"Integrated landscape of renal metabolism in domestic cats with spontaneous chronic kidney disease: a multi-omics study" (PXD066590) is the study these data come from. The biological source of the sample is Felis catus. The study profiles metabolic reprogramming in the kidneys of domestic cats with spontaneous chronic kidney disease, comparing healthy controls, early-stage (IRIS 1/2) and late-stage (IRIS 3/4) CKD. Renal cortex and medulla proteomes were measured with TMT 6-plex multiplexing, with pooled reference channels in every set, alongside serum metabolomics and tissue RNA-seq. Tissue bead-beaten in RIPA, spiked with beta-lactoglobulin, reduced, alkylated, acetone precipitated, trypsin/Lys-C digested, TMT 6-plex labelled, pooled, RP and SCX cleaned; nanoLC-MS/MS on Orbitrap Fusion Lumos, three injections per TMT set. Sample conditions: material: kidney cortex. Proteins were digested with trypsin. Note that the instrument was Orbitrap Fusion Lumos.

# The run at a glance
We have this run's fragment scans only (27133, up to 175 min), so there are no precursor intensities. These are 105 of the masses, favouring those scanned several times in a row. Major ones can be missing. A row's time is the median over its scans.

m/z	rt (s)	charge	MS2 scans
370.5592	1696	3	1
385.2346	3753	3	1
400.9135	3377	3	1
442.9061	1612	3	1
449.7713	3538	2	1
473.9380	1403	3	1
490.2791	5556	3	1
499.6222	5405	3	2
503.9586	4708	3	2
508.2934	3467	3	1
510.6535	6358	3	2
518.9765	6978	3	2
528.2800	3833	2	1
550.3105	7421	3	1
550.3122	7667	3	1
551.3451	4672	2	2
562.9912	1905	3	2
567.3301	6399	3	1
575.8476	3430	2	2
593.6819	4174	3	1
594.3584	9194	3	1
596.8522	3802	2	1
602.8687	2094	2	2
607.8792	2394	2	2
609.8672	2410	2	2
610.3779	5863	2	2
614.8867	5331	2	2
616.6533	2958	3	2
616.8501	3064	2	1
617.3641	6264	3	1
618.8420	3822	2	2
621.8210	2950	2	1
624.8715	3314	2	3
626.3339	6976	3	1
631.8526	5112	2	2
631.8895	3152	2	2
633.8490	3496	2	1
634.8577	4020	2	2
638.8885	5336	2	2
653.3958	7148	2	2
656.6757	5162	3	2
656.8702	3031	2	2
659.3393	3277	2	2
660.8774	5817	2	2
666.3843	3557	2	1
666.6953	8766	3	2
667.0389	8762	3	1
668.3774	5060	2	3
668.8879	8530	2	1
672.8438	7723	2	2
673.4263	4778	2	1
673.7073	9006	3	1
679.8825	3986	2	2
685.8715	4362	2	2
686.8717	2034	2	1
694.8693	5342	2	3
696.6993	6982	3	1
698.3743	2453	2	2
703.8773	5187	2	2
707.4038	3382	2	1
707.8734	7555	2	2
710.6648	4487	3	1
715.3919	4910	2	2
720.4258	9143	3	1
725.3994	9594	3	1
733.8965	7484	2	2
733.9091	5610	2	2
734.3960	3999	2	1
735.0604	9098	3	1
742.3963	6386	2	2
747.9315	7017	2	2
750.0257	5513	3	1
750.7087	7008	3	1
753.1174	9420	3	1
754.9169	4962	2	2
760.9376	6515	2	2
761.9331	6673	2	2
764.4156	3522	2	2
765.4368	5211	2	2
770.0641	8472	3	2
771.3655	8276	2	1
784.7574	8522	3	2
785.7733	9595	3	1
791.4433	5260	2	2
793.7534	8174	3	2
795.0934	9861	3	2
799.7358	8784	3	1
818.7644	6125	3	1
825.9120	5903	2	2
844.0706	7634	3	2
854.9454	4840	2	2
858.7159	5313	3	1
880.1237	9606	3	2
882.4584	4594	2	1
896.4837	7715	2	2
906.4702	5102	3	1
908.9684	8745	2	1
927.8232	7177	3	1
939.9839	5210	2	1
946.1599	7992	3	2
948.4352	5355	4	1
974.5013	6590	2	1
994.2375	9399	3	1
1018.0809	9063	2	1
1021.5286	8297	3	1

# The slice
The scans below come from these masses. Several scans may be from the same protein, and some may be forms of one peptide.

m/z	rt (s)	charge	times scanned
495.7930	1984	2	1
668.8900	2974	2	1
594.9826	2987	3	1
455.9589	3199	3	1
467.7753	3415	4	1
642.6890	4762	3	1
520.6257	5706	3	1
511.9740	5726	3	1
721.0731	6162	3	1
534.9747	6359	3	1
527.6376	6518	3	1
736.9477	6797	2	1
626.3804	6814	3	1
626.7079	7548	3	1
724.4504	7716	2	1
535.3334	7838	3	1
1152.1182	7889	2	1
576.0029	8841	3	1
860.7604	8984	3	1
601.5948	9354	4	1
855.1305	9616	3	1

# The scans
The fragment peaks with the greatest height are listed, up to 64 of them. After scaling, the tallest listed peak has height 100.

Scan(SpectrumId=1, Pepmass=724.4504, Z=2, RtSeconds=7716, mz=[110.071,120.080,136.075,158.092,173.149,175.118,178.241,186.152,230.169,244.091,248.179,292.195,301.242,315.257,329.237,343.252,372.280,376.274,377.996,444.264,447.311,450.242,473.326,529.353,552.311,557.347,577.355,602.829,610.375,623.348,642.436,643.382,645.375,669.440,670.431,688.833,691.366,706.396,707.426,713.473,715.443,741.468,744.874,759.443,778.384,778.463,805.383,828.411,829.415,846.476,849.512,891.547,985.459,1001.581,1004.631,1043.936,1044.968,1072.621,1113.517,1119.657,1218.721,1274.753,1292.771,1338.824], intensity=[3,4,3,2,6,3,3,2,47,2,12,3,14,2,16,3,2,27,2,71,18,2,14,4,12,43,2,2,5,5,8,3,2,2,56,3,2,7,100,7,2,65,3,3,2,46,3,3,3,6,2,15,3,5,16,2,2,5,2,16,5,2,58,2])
Suggested sequence: (tmt)-VDLLAPYAK(tmt)
Chance of being right: 0.99
Ions assigned: 376.274 -> y1; 447.311 -> y2; 610.375 -> y3; 707.426 -> y4; 778.463 -> y5; 891.547 -> y6; 1004.631 -> y7; 1119.657 -> y8; 329.237 -> b1; 444.264 -> b2; 557.347 -> b3; 670.431 -> b4; 741.468 -> b5; 1001.581 -> b7; 1072.621 -> b8; 301.242 -> a1; 529.353 -> a3; 642.436 -> a4; 713.473 -> a5; 715.443 -> precursor-H2O++; 136.075 -> Y immonium; 230.169 -> whole tag

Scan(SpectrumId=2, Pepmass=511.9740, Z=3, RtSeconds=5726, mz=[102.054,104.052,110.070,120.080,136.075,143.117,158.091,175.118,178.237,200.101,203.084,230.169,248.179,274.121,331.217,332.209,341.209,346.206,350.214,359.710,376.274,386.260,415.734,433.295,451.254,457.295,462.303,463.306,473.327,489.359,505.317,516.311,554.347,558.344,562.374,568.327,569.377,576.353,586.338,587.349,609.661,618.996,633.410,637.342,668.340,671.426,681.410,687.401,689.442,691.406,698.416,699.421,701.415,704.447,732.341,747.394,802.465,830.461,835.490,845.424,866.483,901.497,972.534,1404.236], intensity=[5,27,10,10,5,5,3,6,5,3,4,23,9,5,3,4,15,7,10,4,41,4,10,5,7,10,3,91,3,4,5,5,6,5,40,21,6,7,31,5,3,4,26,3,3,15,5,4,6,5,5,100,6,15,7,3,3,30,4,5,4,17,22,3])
Suggested sequence: (tmt)-TGPTLMAAVSK(tmt)
Chance of being right: 0.99
Ions assigned: 376.274 -> y1; 463.306 -> y2; 562.374 -> y3; 633.410 -> y4; 704.447 -> y5; 835.490 -> y6; 331.217 -> b1; 586.338 -> b4; 699.421 -> b5; 830.461 -> b6; 901.497 -> b7; 972.534 -> b8; 516.311 -> y8-H2O++; 568.327 -> b4-H2O; 681.410 -> b5-H2O; 457.295 -> a3; 558.344 -> a4; 671.426 -> a5; 802.465 -> a6; 203.084 -> MA internal; 274.121 -> MAA internal; 104.052 -> M immonium; 230.169 -> whole tag; 587.349 -> b4 isotope

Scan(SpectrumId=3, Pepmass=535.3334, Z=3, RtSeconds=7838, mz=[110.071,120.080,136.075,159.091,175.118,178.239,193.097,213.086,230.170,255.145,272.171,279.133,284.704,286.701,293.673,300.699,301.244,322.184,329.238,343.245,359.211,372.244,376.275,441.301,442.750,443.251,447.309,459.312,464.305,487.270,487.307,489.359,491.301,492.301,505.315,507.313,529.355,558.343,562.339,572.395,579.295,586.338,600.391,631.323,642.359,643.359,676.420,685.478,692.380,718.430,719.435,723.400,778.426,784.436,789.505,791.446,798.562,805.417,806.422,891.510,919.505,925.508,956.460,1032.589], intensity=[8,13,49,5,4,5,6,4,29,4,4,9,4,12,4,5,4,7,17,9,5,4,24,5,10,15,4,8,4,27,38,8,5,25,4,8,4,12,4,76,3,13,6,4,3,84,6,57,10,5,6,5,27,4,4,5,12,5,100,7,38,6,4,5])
Suggested sequence: K(tmt)TLILRAGVTM(ox)R
Chance of being right: 0.35
Runners-up: none of these (confidence 0.65)
Ions assigned: 175.118 -> y1; 579.295 -> y5; 806.422 -> y7; 919.505 -> y8; 1032.589 -> y9; 459.312 -> b2; 572.395 -> b3; 286.701 -> b3++; 685.478 -> b4; 343.245 -> b4++; 798.562 -> b5; 441.301 -> b2-H2O; 230.170 -> whole tag

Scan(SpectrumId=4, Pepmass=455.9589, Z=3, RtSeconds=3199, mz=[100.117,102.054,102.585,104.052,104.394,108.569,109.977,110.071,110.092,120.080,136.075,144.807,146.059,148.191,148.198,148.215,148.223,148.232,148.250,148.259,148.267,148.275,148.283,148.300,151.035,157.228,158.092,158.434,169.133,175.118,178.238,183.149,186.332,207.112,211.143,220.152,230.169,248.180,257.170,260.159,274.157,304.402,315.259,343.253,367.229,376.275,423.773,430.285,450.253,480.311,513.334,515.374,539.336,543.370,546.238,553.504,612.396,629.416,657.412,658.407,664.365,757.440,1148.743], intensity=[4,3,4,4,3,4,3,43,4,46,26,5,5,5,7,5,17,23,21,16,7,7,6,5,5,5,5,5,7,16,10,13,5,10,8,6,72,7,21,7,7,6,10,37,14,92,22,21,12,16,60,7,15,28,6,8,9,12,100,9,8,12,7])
Suggested sequence: (tmt)-ISLNPVHK(tmt)
Chance of being right: 0.99
Ions assigned: 376.275 -> y1; 513.334 -> y2; 257.170 -> y2++; 612.396 -> y3; 343.253 -> b1; 430.285 -> b2; 543.370 -> b3; 657.412 -> b4; 315.259 -> a1; 515.374 -> a3; 629.416 -> a4; 110.071 -> H immonium; 230.169 -> whole tag; 658.407 -> b4 isotope

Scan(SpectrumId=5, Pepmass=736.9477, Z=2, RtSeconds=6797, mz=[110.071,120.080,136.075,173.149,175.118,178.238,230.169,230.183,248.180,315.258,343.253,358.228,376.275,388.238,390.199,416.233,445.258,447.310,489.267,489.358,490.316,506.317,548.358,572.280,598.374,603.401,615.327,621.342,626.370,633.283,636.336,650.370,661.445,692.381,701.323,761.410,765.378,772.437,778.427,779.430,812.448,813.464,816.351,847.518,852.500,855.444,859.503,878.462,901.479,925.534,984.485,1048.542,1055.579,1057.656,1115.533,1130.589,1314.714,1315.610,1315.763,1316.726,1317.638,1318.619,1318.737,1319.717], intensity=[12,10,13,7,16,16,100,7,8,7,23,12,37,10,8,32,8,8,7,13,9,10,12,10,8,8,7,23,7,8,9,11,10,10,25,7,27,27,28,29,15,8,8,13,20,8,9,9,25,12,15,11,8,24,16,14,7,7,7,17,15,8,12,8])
Suggested sequence: (tmt)-GEPIWITAK(tmt)
Chance of being right: 0.99
Ions assigned: 376.275 -> y1; 447.310 -> y2; 548.358 -> y3; 661.445 -> y4; 847.518 -> y5; 1057.656 -> y7; 416.233 -> b2; 626.370 -> b4; 812.448 -> b5; 925.534 -> b6; 388.238 -> a2; 598.374 -> a4; 230.169 -> whole tag; 813.464 -> b5 isotope
Looks chimeric with: (tmt)-LYDAYELK(tmt) [z=2] - 489.358 -> y2; 506.317 -> b2; 621.342 -> b3; 692.381 -> b4; 852.500 -> y5; 855.444 -> b5; 984.485 -> b6; 1130.589 -> y7

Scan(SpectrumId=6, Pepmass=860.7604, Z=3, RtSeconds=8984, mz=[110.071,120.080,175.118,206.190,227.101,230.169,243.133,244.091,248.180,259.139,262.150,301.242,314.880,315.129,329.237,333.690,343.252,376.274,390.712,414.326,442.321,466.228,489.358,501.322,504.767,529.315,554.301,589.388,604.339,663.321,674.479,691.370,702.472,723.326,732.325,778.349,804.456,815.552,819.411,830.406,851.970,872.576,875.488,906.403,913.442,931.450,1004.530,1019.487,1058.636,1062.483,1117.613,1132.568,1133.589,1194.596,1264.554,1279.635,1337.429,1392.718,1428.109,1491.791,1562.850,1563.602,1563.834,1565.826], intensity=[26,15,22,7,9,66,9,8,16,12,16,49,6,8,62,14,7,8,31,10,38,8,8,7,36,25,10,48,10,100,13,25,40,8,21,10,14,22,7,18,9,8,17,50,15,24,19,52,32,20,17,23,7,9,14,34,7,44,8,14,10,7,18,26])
Suggested sequence: (tmt)-VEEQDTMSDQALEALSASLGTR
Chance of being right: 0.99
Ions assigned: 175.118 -> y1; 604.339 -> y6; 691.370 -> y7; 804.456 -> y8; 875.488 -> y9; 1004.530 -> y10; 1117.613 -> y11; 329.237 -> b1; 830.406 -> b5; 931.450 -> b6; 1062.483 -> b7; 1264.554 -> b9; 259.139 -> y2-NH3; 913.442 -> b6-H2O; 301.242 -> a1; 315.129 -> DQA internal; 230.169 -> whole tag

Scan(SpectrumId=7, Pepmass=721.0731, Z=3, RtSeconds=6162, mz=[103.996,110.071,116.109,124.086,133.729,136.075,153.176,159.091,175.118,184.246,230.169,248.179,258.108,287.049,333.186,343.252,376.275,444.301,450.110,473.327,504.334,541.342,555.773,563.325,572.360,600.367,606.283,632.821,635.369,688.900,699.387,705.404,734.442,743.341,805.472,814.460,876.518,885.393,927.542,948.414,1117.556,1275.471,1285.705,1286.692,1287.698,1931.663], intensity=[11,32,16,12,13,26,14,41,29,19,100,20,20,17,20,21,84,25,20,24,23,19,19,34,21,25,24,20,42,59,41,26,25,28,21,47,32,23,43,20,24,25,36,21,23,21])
Suggested sequence: (tmt)-TIQQNITEQAAVMQK(tmt)
Chance of being right: 0.98
Ions assigned: 376.275 -> y1; 504.334 -> y2; 635.369 -> y3; 734.442 -> y4; 805.472 -> y5; 876.518 -> y6; 444.301 -> b2; 572.360 -> b3; 814.460 -> b5; 927.542 -> b6; 230.169 -> whole tag

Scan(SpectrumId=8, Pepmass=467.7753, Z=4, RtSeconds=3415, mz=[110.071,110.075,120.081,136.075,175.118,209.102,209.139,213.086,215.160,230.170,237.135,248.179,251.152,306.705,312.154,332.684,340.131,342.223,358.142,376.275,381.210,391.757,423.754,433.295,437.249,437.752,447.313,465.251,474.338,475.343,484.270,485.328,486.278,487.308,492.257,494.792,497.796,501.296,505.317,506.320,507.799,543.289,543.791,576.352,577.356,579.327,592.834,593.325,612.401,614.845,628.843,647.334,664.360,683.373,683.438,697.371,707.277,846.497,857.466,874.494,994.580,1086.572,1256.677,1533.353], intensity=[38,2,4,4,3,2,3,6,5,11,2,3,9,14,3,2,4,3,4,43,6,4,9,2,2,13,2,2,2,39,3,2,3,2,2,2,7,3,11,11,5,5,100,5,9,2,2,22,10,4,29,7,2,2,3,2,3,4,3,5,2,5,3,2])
Suggested sequence: (tmt)-RDYPLPDVAHVK(tmt)
Chance of being right: 0.99
Ions assigned: 376.275 -> y1; 475.343 -> y2; 612.401 -> y3; 306.705 -> y3++; 683.438 -> y4; 342.223 -> y4++; 391.757 -> y5++; 994.580 -> y7; 497.796 -> y7++; 501.296 -> b2; 251.152 -> b2++; 664.360 -> b3; 332.684 -> b3++; 381.210 -> b4++; 874.494 -> b5; 437.752 -> b5++; 486.278 -> b6++; 1086.572 -> b7; 543.791 -> b7++; 593.325 -> b8++; 1256.677 -> b9; 628.843 -> b9++; 697.371 -> b10++; 465.251 -> b10+++; 484.270 -> b2-NH3; 647.334 -> b3-NH3; 857.466 -> b5-NH3; 846.497 -> a5; 209.102 -> AH internal; 209.139 -> HV-CO internal; 213.086 -> PD internal; 237.135 -> HV internal; 312.154 -> PDV internal; 110.071 -> H immonium; 136.075 -> Y immonium; 230.170 -> whole tag

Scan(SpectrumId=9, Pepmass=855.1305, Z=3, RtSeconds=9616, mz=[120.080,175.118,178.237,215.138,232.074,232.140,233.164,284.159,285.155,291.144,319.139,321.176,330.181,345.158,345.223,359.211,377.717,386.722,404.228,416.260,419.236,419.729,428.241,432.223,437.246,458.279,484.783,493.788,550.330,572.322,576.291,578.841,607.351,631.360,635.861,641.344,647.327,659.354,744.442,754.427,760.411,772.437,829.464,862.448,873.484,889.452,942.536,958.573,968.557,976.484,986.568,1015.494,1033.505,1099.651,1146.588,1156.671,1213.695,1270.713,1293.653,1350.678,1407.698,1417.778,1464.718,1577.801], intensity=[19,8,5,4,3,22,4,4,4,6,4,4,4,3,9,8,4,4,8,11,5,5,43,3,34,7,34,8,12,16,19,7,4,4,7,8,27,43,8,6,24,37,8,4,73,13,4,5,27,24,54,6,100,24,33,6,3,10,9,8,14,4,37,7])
Suggested sequence: (tmt)-EVNSITIIGGGFLGSELAC(cam)ALGR
Chance of being right: 0.99
Ions assigned: 175.118 -> y1; 232.140 -> y2; 345.223 -> y3; 416.260 -> y4; 576.291 -> y5; 647.327 -> y6; 760.411 -> y7; 889.452 -> y8; 976.484 -> y9; 1033.505 -> y10; 1146.588 -> y11; 1293.653 -> y12; 1350.678 -> y13; 1407.698 -> y14; 1464.718 -> y15; 1577.801 -> y16; 359.211 -> b1; 458.279 -> b2; 572.322 -> b3; 659.354 -> b4; 772.437 -> b5; 873.484 -> b6; 986.568 -> b7; 1099.651 -> b8; 1156.671 -> b9; 1213.695 -> b10; 1270.713 -> b11; 1417.778 -> b12; 1015.494 -> y10-H2O; 641.344 -> b4-H2O; 754.427 -> b5-H2O; 968.557 -> b7-H2O; 631.360 -> a4; 744.442 -> a5; 958.573 -> a7; 215.138 -> IT internal; 232.074 -> AC(cam) internal; 285.155 -> IGGG internal; 319.139 -> GGGF internal; 345.158 -> LAC(cam) internal; 120.080 -> F immonium

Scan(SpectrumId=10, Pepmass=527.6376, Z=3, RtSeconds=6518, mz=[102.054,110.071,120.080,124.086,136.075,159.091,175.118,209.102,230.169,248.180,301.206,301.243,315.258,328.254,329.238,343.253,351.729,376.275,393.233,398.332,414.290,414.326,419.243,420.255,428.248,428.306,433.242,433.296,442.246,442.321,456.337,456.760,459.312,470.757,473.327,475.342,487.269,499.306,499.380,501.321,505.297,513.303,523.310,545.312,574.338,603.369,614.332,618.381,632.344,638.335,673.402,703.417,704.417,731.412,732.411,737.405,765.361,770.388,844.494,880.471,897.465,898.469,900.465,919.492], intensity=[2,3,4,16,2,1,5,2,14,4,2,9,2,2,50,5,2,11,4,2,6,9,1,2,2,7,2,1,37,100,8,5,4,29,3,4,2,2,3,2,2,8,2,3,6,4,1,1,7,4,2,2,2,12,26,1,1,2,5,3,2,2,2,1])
Suggested sequence: (tmt)-ISDSVLVDM(ox)K(tmt)
Chance of being right: 0.90
Ions assigned: 376.275 -> y1; 523.310 -> y2; 638.335 -> y3; 737.405 -> y4; 343.253 -> b1; 545.312 -> b3; 632.344 -> b4; 731.412 -> b5; 844.494 -> b6; 459.312 -> y2-CH4SO; 505.297 -> y2-H2O; 574.338 -> y3-CH4SO; 673.402 -> y4-CH4SO; 614.332 -> b4-H2O; 315.258 -> a1; 703.417 -> a5; 230.169 -> whole tag

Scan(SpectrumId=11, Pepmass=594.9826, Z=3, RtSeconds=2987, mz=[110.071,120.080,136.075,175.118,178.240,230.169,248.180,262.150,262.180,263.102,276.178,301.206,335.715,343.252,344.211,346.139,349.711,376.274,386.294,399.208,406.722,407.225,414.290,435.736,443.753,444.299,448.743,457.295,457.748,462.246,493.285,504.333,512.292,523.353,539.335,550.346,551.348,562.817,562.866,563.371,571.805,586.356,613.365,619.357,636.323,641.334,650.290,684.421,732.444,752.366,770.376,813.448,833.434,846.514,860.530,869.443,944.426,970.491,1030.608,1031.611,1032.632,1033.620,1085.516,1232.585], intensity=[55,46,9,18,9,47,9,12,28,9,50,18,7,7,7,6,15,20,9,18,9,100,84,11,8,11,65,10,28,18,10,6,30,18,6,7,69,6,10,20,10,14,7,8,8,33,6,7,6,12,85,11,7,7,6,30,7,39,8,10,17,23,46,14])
Suggested sequence: (tmt)-ALHFDTVEEIHSR
Chance of being right: 0.99
Ions assigned: 175.118 -> y1; 262.150 -> y2; 399.208 -> y3; 512.292 -> y4; 641.334 -> y5; 770.376 -> y6; 869.443 -> y7; 970.491 -> y8; 1085.516 -> y9; 1232.585 -> y10; 301.206 -> b1; 414.290 -> b2; 551.348 -> b3; 276.178 -> b3++; 349.711 -> b4++; 813.448 -> b5; 407.225 -> b5++; 457.748 -> b6++; 571.805 -> b8++; 636.323 -> b9++; 752.366 -> y6-H2O; 448.743 -> b6-H2O++; 386.294 -> a2; 523.353 -> a3; 263.102 -> FD internal; 110.071 -> H immonium; 120.080 -> F immonium; 230.169 -> whole tag

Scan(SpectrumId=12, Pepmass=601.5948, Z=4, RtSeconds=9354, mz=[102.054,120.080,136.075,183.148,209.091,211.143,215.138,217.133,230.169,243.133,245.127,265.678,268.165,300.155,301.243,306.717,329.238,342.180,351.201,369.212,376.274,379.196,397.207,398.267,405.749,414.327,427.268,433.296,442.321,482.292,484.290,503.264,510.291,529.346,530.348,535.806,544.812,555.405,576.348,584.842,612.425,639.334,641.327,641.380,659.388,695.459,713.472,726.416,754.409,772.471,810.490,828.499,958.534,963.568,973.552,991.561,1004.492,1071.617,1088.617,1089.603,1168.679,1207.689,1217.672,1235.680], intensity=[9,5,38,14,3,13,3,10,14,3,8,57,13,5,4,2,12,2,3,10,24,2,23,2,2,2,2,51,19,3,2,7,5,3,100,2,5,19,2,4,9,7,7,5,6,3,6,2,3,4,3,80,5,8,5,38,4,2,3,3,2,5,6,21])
Suggested sequence: (tmt)-VILGTDYPFPLGELEPGK(tmt)
Chance of being right: 0.99
Ions assigned: 376.274 -> y1; 433.296 -> y2; 530.348 -> y3; 265.678 -> y3++; 659.388 -> y4; 772.471 -> y5; 958.534 -> y7; 1071.617 -> y8; 1168.679 -> y9; 584.842 -> y9++; 329.238 -> b1; 442.321 -> b2; 555.405 -> b3; 612.425 -> b4; 713.472 -> b5; 828.499 -> b6; 991.561 -> b7; 1088.617 -> b8; 1235.680 -> b9; 641.380 -> y4-H2O; 695.459 -> b5-H2O; 810.490 -> b6-H2O; 973.552 -> b7-H2O; 1217.672 -> b9-H2O; 301.243 -> a1; 414.327 -> a2; 963.568 -> a7; 1207.689 -> a9; 183.148 -> PL-CO internal; 211.143 -> PL internal; 215.138 -> EL-CO internal; 217.133 -> PF-CO internal; 243.133 -> EL internal; 245.127 -> PF internal; 268.165 -> PLG internal; 300.155 -> LGE internal; 342.180 -> PFP internal; 397.207 -> PLGE internal; 510.291 -> PLGEL internal; 639.334 -> PLGELE internal; 641.327 -> PFPLGE internal; 102.054 -> E immonium; 120.080 -> F immonium; 136.075 -> Y immonium; 230.169 -> whole tag; 1089.603 -> b8 isotope

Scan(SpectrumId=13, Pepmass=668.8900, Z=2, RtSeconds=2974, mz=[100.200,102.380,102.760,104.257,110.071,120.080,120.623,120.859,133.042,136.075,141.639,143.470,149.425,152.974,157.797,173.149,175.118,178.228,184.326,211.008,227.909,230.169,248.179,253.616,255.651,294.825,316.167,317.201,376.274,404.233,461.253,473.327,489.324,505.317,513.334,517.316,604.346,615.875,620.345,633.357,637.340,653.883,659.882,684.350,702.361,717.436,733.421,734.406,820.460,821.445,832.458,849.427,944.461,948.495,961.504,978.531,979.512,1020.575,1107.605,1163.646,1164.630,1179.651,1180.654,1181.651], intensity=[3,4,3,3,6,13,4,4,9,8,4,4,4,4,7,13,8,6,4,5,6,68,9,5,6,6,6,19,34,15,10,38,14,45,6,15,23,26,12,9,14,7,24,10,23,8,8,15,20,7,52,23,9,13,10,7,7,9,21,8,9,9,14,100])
Suggested sequence: (tmt)-SSLSIDEK(tmt)
Chance of being right: 0.99
Ions assigned: 376.274 -> y1; 505.317 -> y2; 620.345 -> y3; 733.421 -> y4; 820.460 -> y5; 1020.575 -> y7; 317.201 -> b1; 404.233 -> b2; 517.316 -> b3; 604.346 -> b4; 717.436 -> b5; 832.458 -> b6; 961.504 -> b7; 489.324 -> a3; 659.882 -> precursor-H2O++; 230.169 -> whole tag

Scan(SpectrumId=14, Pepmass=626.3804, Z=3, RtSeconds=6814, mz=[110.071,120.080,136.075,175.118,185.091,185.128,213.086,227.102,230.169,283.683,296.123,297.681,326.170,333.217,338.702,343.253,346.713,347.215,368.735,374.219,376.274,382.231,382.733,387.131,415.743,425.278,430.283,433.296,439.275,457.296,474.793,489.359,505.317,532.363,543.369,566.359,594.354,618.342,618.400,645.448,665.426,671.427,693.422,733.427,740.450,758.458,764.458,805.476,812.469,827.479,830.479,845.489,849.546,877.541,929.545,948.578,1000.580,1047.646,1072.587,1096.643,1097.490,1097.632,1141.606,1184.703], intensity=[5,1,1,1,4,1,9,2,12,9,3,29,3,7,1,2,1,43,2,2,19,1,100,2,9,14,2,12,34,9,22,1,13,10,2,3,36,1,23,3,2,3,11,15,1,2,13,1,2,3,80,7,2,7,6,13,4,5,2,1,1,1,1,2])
Suggested sequence: (tmt)-LNHVAIAVPDLEK(tmt)
Chance of being right: 0.99
Ions assigned: 376.274 -> y1; 505.317 -> y2; 618.400 -> y3; 733.427 -> y4; 830.479 -> y5; 415.743 -> y5++; 929.545 -> y6; 1000.580 -> y7; 1184.703 -> y9; 343.253 -> b1; 457.296 -> b2; 594.354 -> b3; 297.681 -> b3++; 693.422 -> b4; 347.215 -> b4++; 764.458 -> b5; 382.733 -> b5++; 877.541 -> b6; 439.275 -> b6++; 948.578 -> b7; 474.793 -> b7++; 1047.646 -> b8; 812.469 -> y5-H2O; 1096.643 -> y8-NH3; 338.702 -> b4-NH3++; 374.219 -> b5-NH3++; 566.359 -> a3; 665.426 -> a4; 849.546 -> a6; 185.091 -> PD-CO internal; 185.128 -> AI internal; 213.086 -> PD internal; 326.170 -> PDL internal; 110.071 -> H immonium; 230.169 -> whole tag; 1097.632 -> y8-NH3 isotope

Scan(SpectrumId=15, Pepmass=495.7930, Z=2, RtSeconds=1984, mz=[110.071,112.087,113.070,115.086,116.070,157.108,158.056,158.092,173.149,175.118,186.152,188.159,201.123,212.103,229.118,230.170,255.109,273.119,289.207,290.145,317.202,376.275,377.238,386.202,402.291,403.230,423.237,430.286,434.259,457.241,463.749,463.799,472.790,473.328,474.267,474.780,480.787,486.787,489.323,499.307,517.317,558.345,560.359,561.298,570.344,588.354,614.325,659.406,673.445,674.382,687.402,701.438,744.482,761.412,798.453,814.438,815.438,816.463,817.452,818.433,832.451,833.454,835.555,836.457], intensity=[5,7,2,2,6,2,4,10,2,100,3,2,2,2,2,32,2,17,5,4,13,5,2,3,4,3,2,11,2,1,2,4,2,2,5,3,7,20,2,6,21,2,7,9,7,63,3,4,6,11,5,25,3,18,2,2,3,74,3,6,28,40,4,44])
Suggested sequence: (tmt)-SLSAIDR
Chance of being right: 0.99
Ions assigned: 175.118 -> y1; 290.145 -> y2; 403.230 -> y3; 474.267 -> y4; 561.298 -> y5; 674.382 -> y6; 317.202 -> b1; 430.286 -> b2; 517.317 -> b3; 588.354 -> b4; 701.438 -> b5; 816.463 -> b6; 157.108 -> y1-H2O; 158.092 -> y1-NH3; 273.119 -> y2-NH3; 386.202 -> y3-NH3; 457.241 -> y4-NH3; 499.307 -> b3-H2O; 570.344 -> b4-H2O; 798.453 -> b6-H2O; 289.207 -> a1; 402.291 -> a2; 489.323 -> a3; 560.359 -> a4; 673.445 -> a5; 486.787 -> precursor-H2O++; 201.123 -> LS internal; 229.118 -> ID internal; 112.087 -> R-NH3 immonium; 230.170 -> whole tag

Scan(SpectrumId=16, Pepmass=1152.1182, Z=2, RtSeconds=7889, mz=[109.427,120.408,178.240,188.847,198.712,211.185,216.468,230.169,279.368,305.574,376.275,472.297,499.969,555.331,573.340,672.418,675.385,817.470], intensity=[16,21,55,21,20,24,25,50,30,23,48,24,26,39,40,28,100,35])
Suggested sequence: (tmt)-IETVNESWNALAAPSDK(tmt)
Chance of being right: 0.90
Ions assigned: 376.275 -> y1; 675.385 -> y4; 817.470 -> y6; 472.297 -> b2; 573.340 -> b3; 672.418 -> b4; 555.331 -> b3-H2O; 230.169 -> whole tag

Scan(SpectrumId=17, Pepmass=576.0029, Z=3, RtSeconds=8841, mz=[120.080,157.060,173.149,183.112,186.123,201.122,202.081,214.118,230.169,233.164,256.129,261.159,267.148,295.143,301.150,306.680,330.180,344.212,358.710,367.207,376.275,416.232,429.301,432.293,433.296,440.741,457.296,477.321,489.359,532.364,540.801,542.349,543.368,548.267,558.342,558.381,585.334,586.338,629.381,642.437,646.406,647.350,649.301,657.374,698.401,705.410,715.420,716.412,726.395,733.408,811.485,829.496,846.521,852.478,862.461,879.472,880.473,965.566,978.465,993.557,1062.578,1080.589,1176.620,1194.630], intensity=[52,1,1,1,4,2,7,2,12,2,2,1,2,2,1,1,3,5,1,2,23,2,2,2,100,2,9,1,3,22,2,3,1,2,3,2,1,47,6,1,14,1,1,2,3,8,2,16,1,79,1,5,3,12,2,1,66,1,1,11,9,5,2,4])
Suggested sequence: (tmt)-NLEFFLSNVGK(tmt)
Chance of being right: 0.99
Ions assigned: 376.275 -> y1; 433.296 -> y2; 532.364 -> y3; 646.406 -> y4; 846.521 -> y6; 344.212 -> b1; 457.296 -> b2; 586.338 -> b3; 733.408 -> b4; 880.473 -> b5; 993.557 -> b6; 1080.589 -> b7; 1194.630 -> b8; 629.381 -> y4-NH3; 716.412 -> y5-NH3; 358.710 -> y5-NH3++; 829.496 -> y6-NH3; 862.461 -> b5-H2O; 1062.578 -> b7-H2O; 1176.620 -> b8-H2O; 429.301 -> a2; 558.342 -> a3; 705.410 -> a4; 852.478 -> a5; 965.566 -> a6; 183.112 -> LS-H2O internal; 186.123 -> NV-CO internal; 201.122 -> LS internal; 202.081 -> SN internal; 214.118 -> NV internal; 233.164 -> FL-CO internal; 261.159 -> FL internal; 267.148 -> FF-CO internal; 295.143 -> FF internal; 301.150 -> SNV internal; 120.080 -> F immonium; 230.169 -> whole tag

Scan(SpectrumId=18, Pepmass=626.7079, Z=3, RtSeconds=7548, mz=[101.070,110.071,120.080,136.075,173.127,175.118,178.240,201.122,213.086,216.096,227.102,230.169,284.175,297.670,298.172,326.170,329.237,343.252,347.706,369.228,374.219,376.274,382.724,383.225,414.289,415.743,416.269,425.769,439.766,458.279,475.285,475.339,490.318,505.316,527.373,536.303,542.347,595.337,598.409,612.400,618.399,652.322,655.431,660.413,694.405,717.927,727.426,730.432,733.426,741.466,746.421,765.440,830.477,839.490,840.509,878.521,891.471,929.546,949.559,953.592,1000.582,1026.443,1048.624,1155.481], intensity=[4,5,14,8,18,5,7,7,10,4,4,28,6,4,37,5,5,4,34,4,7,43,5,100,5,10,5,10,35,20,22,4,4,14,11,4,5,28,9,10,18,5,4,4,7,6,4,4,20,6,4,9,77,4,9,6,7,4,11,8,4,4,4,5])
Against scan 14, this peptide measures about 0.98 Da heavier. Recurring here: scan 14's y1, y2, y3, y4, y5, y5++, y6 and y7. Shifted by that mass, divided by the ion's charge: scan 14's b2 to 458.279, b3 to 595.337, b3++ to 298.172, b4 to 694.405, b4++ to 347.706.
Suggested sequence: (tmt)-LN(deam)HVAIAVPDLEK(tmt)
Chance of being right: 0.99
Ions assigned: 376.274 -> y1; 505.316 -> y2; 618.399 -> y3; 733.426 -> y4; 830.477 -> y5; 415.743 -> y5++; 929.546 -> y6; 1000.582 -> y7; 343.252 -> b1; 458.279 -> b2; 595.337 -> b3; 298.172 -> b3++; 694.405 -> b4; 347.706 -> b4++; 765.440 -> b5; 383.225 -> b5++; 878.521 -> b6; 439.766 -> b6++; 949.559 -> b7; 475.285 -> b7++; 1048.624 -> b8; 374.219 -> b5-H2O++; 213.086 -> PD internal; 326.170 -> PDL internal; 110.071 -> H immonium; 230.169 -> whole tag

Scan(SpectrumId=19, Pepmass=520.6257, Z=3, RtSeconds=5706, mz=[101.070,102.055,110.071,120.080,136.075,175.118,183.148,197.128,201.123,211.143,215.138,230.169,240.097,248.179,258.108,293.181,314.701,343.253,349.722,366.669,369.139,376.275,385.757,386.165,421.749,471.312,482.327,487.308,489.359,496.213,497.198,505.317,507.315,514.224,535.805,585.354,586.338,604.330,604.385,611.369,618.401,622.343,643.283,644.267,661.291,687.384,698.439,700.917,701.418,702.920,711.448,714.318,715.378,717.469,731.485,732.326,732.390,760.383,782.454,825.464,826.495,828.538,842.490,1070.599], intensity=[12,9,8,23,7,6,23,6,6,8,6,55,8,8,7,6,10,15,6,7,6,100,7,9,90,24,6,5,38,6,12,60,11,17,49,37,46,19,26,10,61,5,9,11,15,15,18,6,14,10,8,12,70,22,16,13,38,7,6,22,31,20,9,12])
Suggested sequence: QQEQFAPILEK(tmt)
Chance of being right: 0.99
Ions assigned: 376.275 -> y1; 505.317 -> y2; 618.401 -> y3; 731.485 -> y4; 828.538 -> y5; 386.165 -> b3; 514.224 -> b4; 661.291 -> b5; 732.326 -> b6; 487.308 -> y2-H2O; 240.097 -> b2-NH3; 369.139 -> b3-NH3; 496.213 -> b4-H2O; 497.198 -> b4-NH3; 643.283 -> b5-H2O; 644.267 -> b5-NH3; 714.318 -> b6-H2O; 101.070 -> a1; 102.055 -> E immonium; 120.080 -> F immonium; 230.169 -> whole tag

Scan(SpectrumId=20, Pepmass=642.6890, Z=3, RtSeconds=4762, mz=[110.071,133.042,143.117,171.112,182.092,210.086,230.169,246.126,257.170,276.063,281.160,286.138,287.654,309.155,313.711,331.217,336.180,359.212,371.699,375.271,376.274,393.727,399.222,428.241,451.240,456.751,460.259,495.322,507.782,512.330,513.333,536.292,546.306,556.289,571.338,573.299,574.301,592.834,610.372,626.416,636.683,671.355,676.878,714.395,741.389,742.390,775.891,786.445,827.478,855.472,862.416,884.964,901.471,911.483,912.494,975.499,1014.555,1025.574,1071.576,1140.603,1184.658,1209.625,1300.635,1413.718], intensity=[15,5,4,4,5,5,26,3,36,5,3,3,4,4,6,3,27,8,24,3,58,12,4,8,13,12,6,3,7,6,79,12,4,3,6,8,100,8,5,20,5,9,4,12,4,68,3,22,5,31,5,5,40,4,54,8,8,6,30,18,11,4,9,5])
Suggested sequence: (tmt)-ETNPALGIDC(cam)LHK(tmt)
Chance of being right: 0.99
Ions assigned: 376.274 -> y1; 513.333 -> y2; 257.170 -> y2++; 626.416 -> y3; 313.711 -> y3++; 786.445 -> y4; 393.727 -> y4++; 901.471 -> y5; 451.240 -> y5++; 1014.555 -> y6; 507.782 -> y6++; 1071.576 -> y7; 536.292 -> y7++; 1184.658 -> y8; 592.834 -> y8++; 676.878 -> y10++; 359.212 -> b1; 460.259 -> b2; 574.301 -> b3; 671.355 -> b4; 742.390 -> b5; 855.472 -> b6; 912.494 -> b7; 1025.574 -> b8; 1140.603 -> b9; 1300.635 -> b10; 1413.718 -> b11; 775.891 -> b12++; 495.322 -> y2-H2O; 556.289 -> b3-H2O; 331.217 -> a1; 546.306 -> a3; 714.395 -> a5; 827.478 -> a6; 636.683 -> precursor-H2O+++; 143.117 -> LG-CO internal; 171.112 -> LG internal; 276.063 -> DC(cam) internal; 286.138 -> GID internal; 399.222 -> LGID internal; 110.071 -> H immonium; 133.042 -> C(cam) immonium; 230.169 -> whole tag

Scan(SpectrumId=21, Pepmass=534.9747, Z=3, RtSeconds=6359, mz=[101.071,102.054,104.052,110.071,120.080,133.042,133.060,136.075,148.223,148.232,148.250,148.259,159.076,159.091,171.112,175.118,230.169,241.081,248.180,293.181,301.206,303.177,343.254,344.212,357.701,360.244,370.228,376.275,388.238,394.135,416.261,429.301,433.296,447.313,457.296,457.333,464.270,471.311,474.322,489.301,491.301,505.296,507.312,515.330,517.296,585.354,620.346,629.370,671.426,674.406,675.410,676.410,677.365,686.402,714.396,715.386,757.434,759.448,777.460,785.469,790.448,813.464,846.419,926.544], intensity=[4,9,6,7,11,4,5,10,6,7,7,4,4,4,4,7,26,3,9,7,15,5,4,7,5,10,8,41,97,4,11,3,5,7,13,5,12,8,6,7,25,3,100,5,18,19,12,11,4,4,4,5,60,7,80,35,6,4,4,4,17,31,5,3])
Suggested sequence: (tmt)-NLQEVLGEDK(tmt)
Chance of being right: 0.99
Ions assigned: 376.275 -> y1; 491.301 -> y2; 620.346 -> y3; 677.365 -> y4; 790.448 -> y5; 344.212 -> b1; 457.296 -> b2; 585.354 -> b3; 714.396 -> b4; 813.464 -> b5; 926.544 -> b6; 429.301 -> a2; 686.402 -> a4; 785.469 -> a5; 101.071 -> Q immonium; 102.054 -> E immonium; 230.169 -> whole tag

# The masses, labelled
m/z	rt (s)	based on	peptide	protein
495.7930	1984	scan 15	(tmt)-SLSAIDR	AIFM1
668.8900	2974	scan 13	(tmt)-SSLSIDEK(tmt)	COX4I1
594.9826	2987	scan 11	(tmt)-ALHFDTVEEIHSR	SERPINB1
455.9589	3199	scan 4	(tmt)-ISLNPVHK(tmt)	ENPP1
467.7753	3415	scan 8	(tmt)-RDYPLPDVAHVK(tmt)	COX4I1
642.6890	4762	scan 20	(tmt)-ETNPALGIDC(cam)LHK(tmt)	CCT5
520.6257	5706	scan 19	QQEQFAPILEK(tmt)	FASN
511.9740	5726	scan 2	(tmt)-TGPTLMAAVSK(tmt)	FASN
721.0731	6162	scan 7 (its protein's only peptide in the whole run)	(tmt)-TIQQNITEQAAVMQK(tmt)	VCPIP1 (rests on one peptide)
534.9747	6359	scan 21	(tmt)-NLQEVLGEDK(tmt)	YARS1
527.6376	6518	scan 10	(tmt)-ISDSVLVDM(ox)K(tmt)	CCT5
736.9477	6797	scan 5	(tmt)-GEPIWITAK(tmt)	ENPP1
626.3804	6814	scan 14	(tmt)-LNHVAIAVPDLEK(tmt)	MCEE
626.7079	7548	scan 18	(tmt)-LN(deam)HVAIAVPDLEK(tmt)	MCEE
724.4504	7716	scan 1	(tmt)-VDLLAPYAK(tmt)	ATP5F1B
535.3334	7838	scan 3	K(tmt)TLILRAGVTM(ox)R (only a guess)	TTN, if the peptide is right
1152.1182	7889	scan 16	(tmt)-IETVNESWNALAAPSDK(tmt)	ACO1
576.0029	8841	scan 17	(tmt)-NLEFFLSNVGK(tmt)	FASN
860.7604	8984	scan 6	(tmt)-VEEQDTMSDQALEALSASLGTR	CAST
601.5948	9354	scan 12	(tmt)-VILGTDYPFPLGELEPGK(tmt)	ACMSD
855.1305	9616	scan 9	(tmt)-EVNSITIIGGGFLGSELAC(cam)ALGR	AIFM1

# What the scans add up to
- Scans 2, 17 and 19: 3 peptides of Fatty acid synthase (FASN, A0ABI7YDG3). These scans cover residues 945-955, 1261-1271 and 2023-2033 of its 2668 residues.
- Scans 4 and 5: 2 peptides of SMB domain-containing protein (ENPP1, A0ABI7XJ54). These scans cover residues 303-311 and 718-725 of its 925 residues.
- Scans 8 and 13: 2 peptides of Cytochrome c oxidase subunit 4 (COX4I1, A0ABI7WGZ5). These scans cover residues 51-62 and 80-87 of its 178 residues.
- Scans 9 and 15: 2 peptides of Apoptosis inducing factor mitochondria associated 1 (AIFM1, A0ABI7W2A8). These scans cover residues 283-289 and 316-338 of its 630 residues.
- Scans 10 and 20: 2 peptides of T-complex protein 1 subunit epsilon (CCT5, A0ABI7YZ56). These scans cover residues 151-160 and 484-496 of its 541 residues.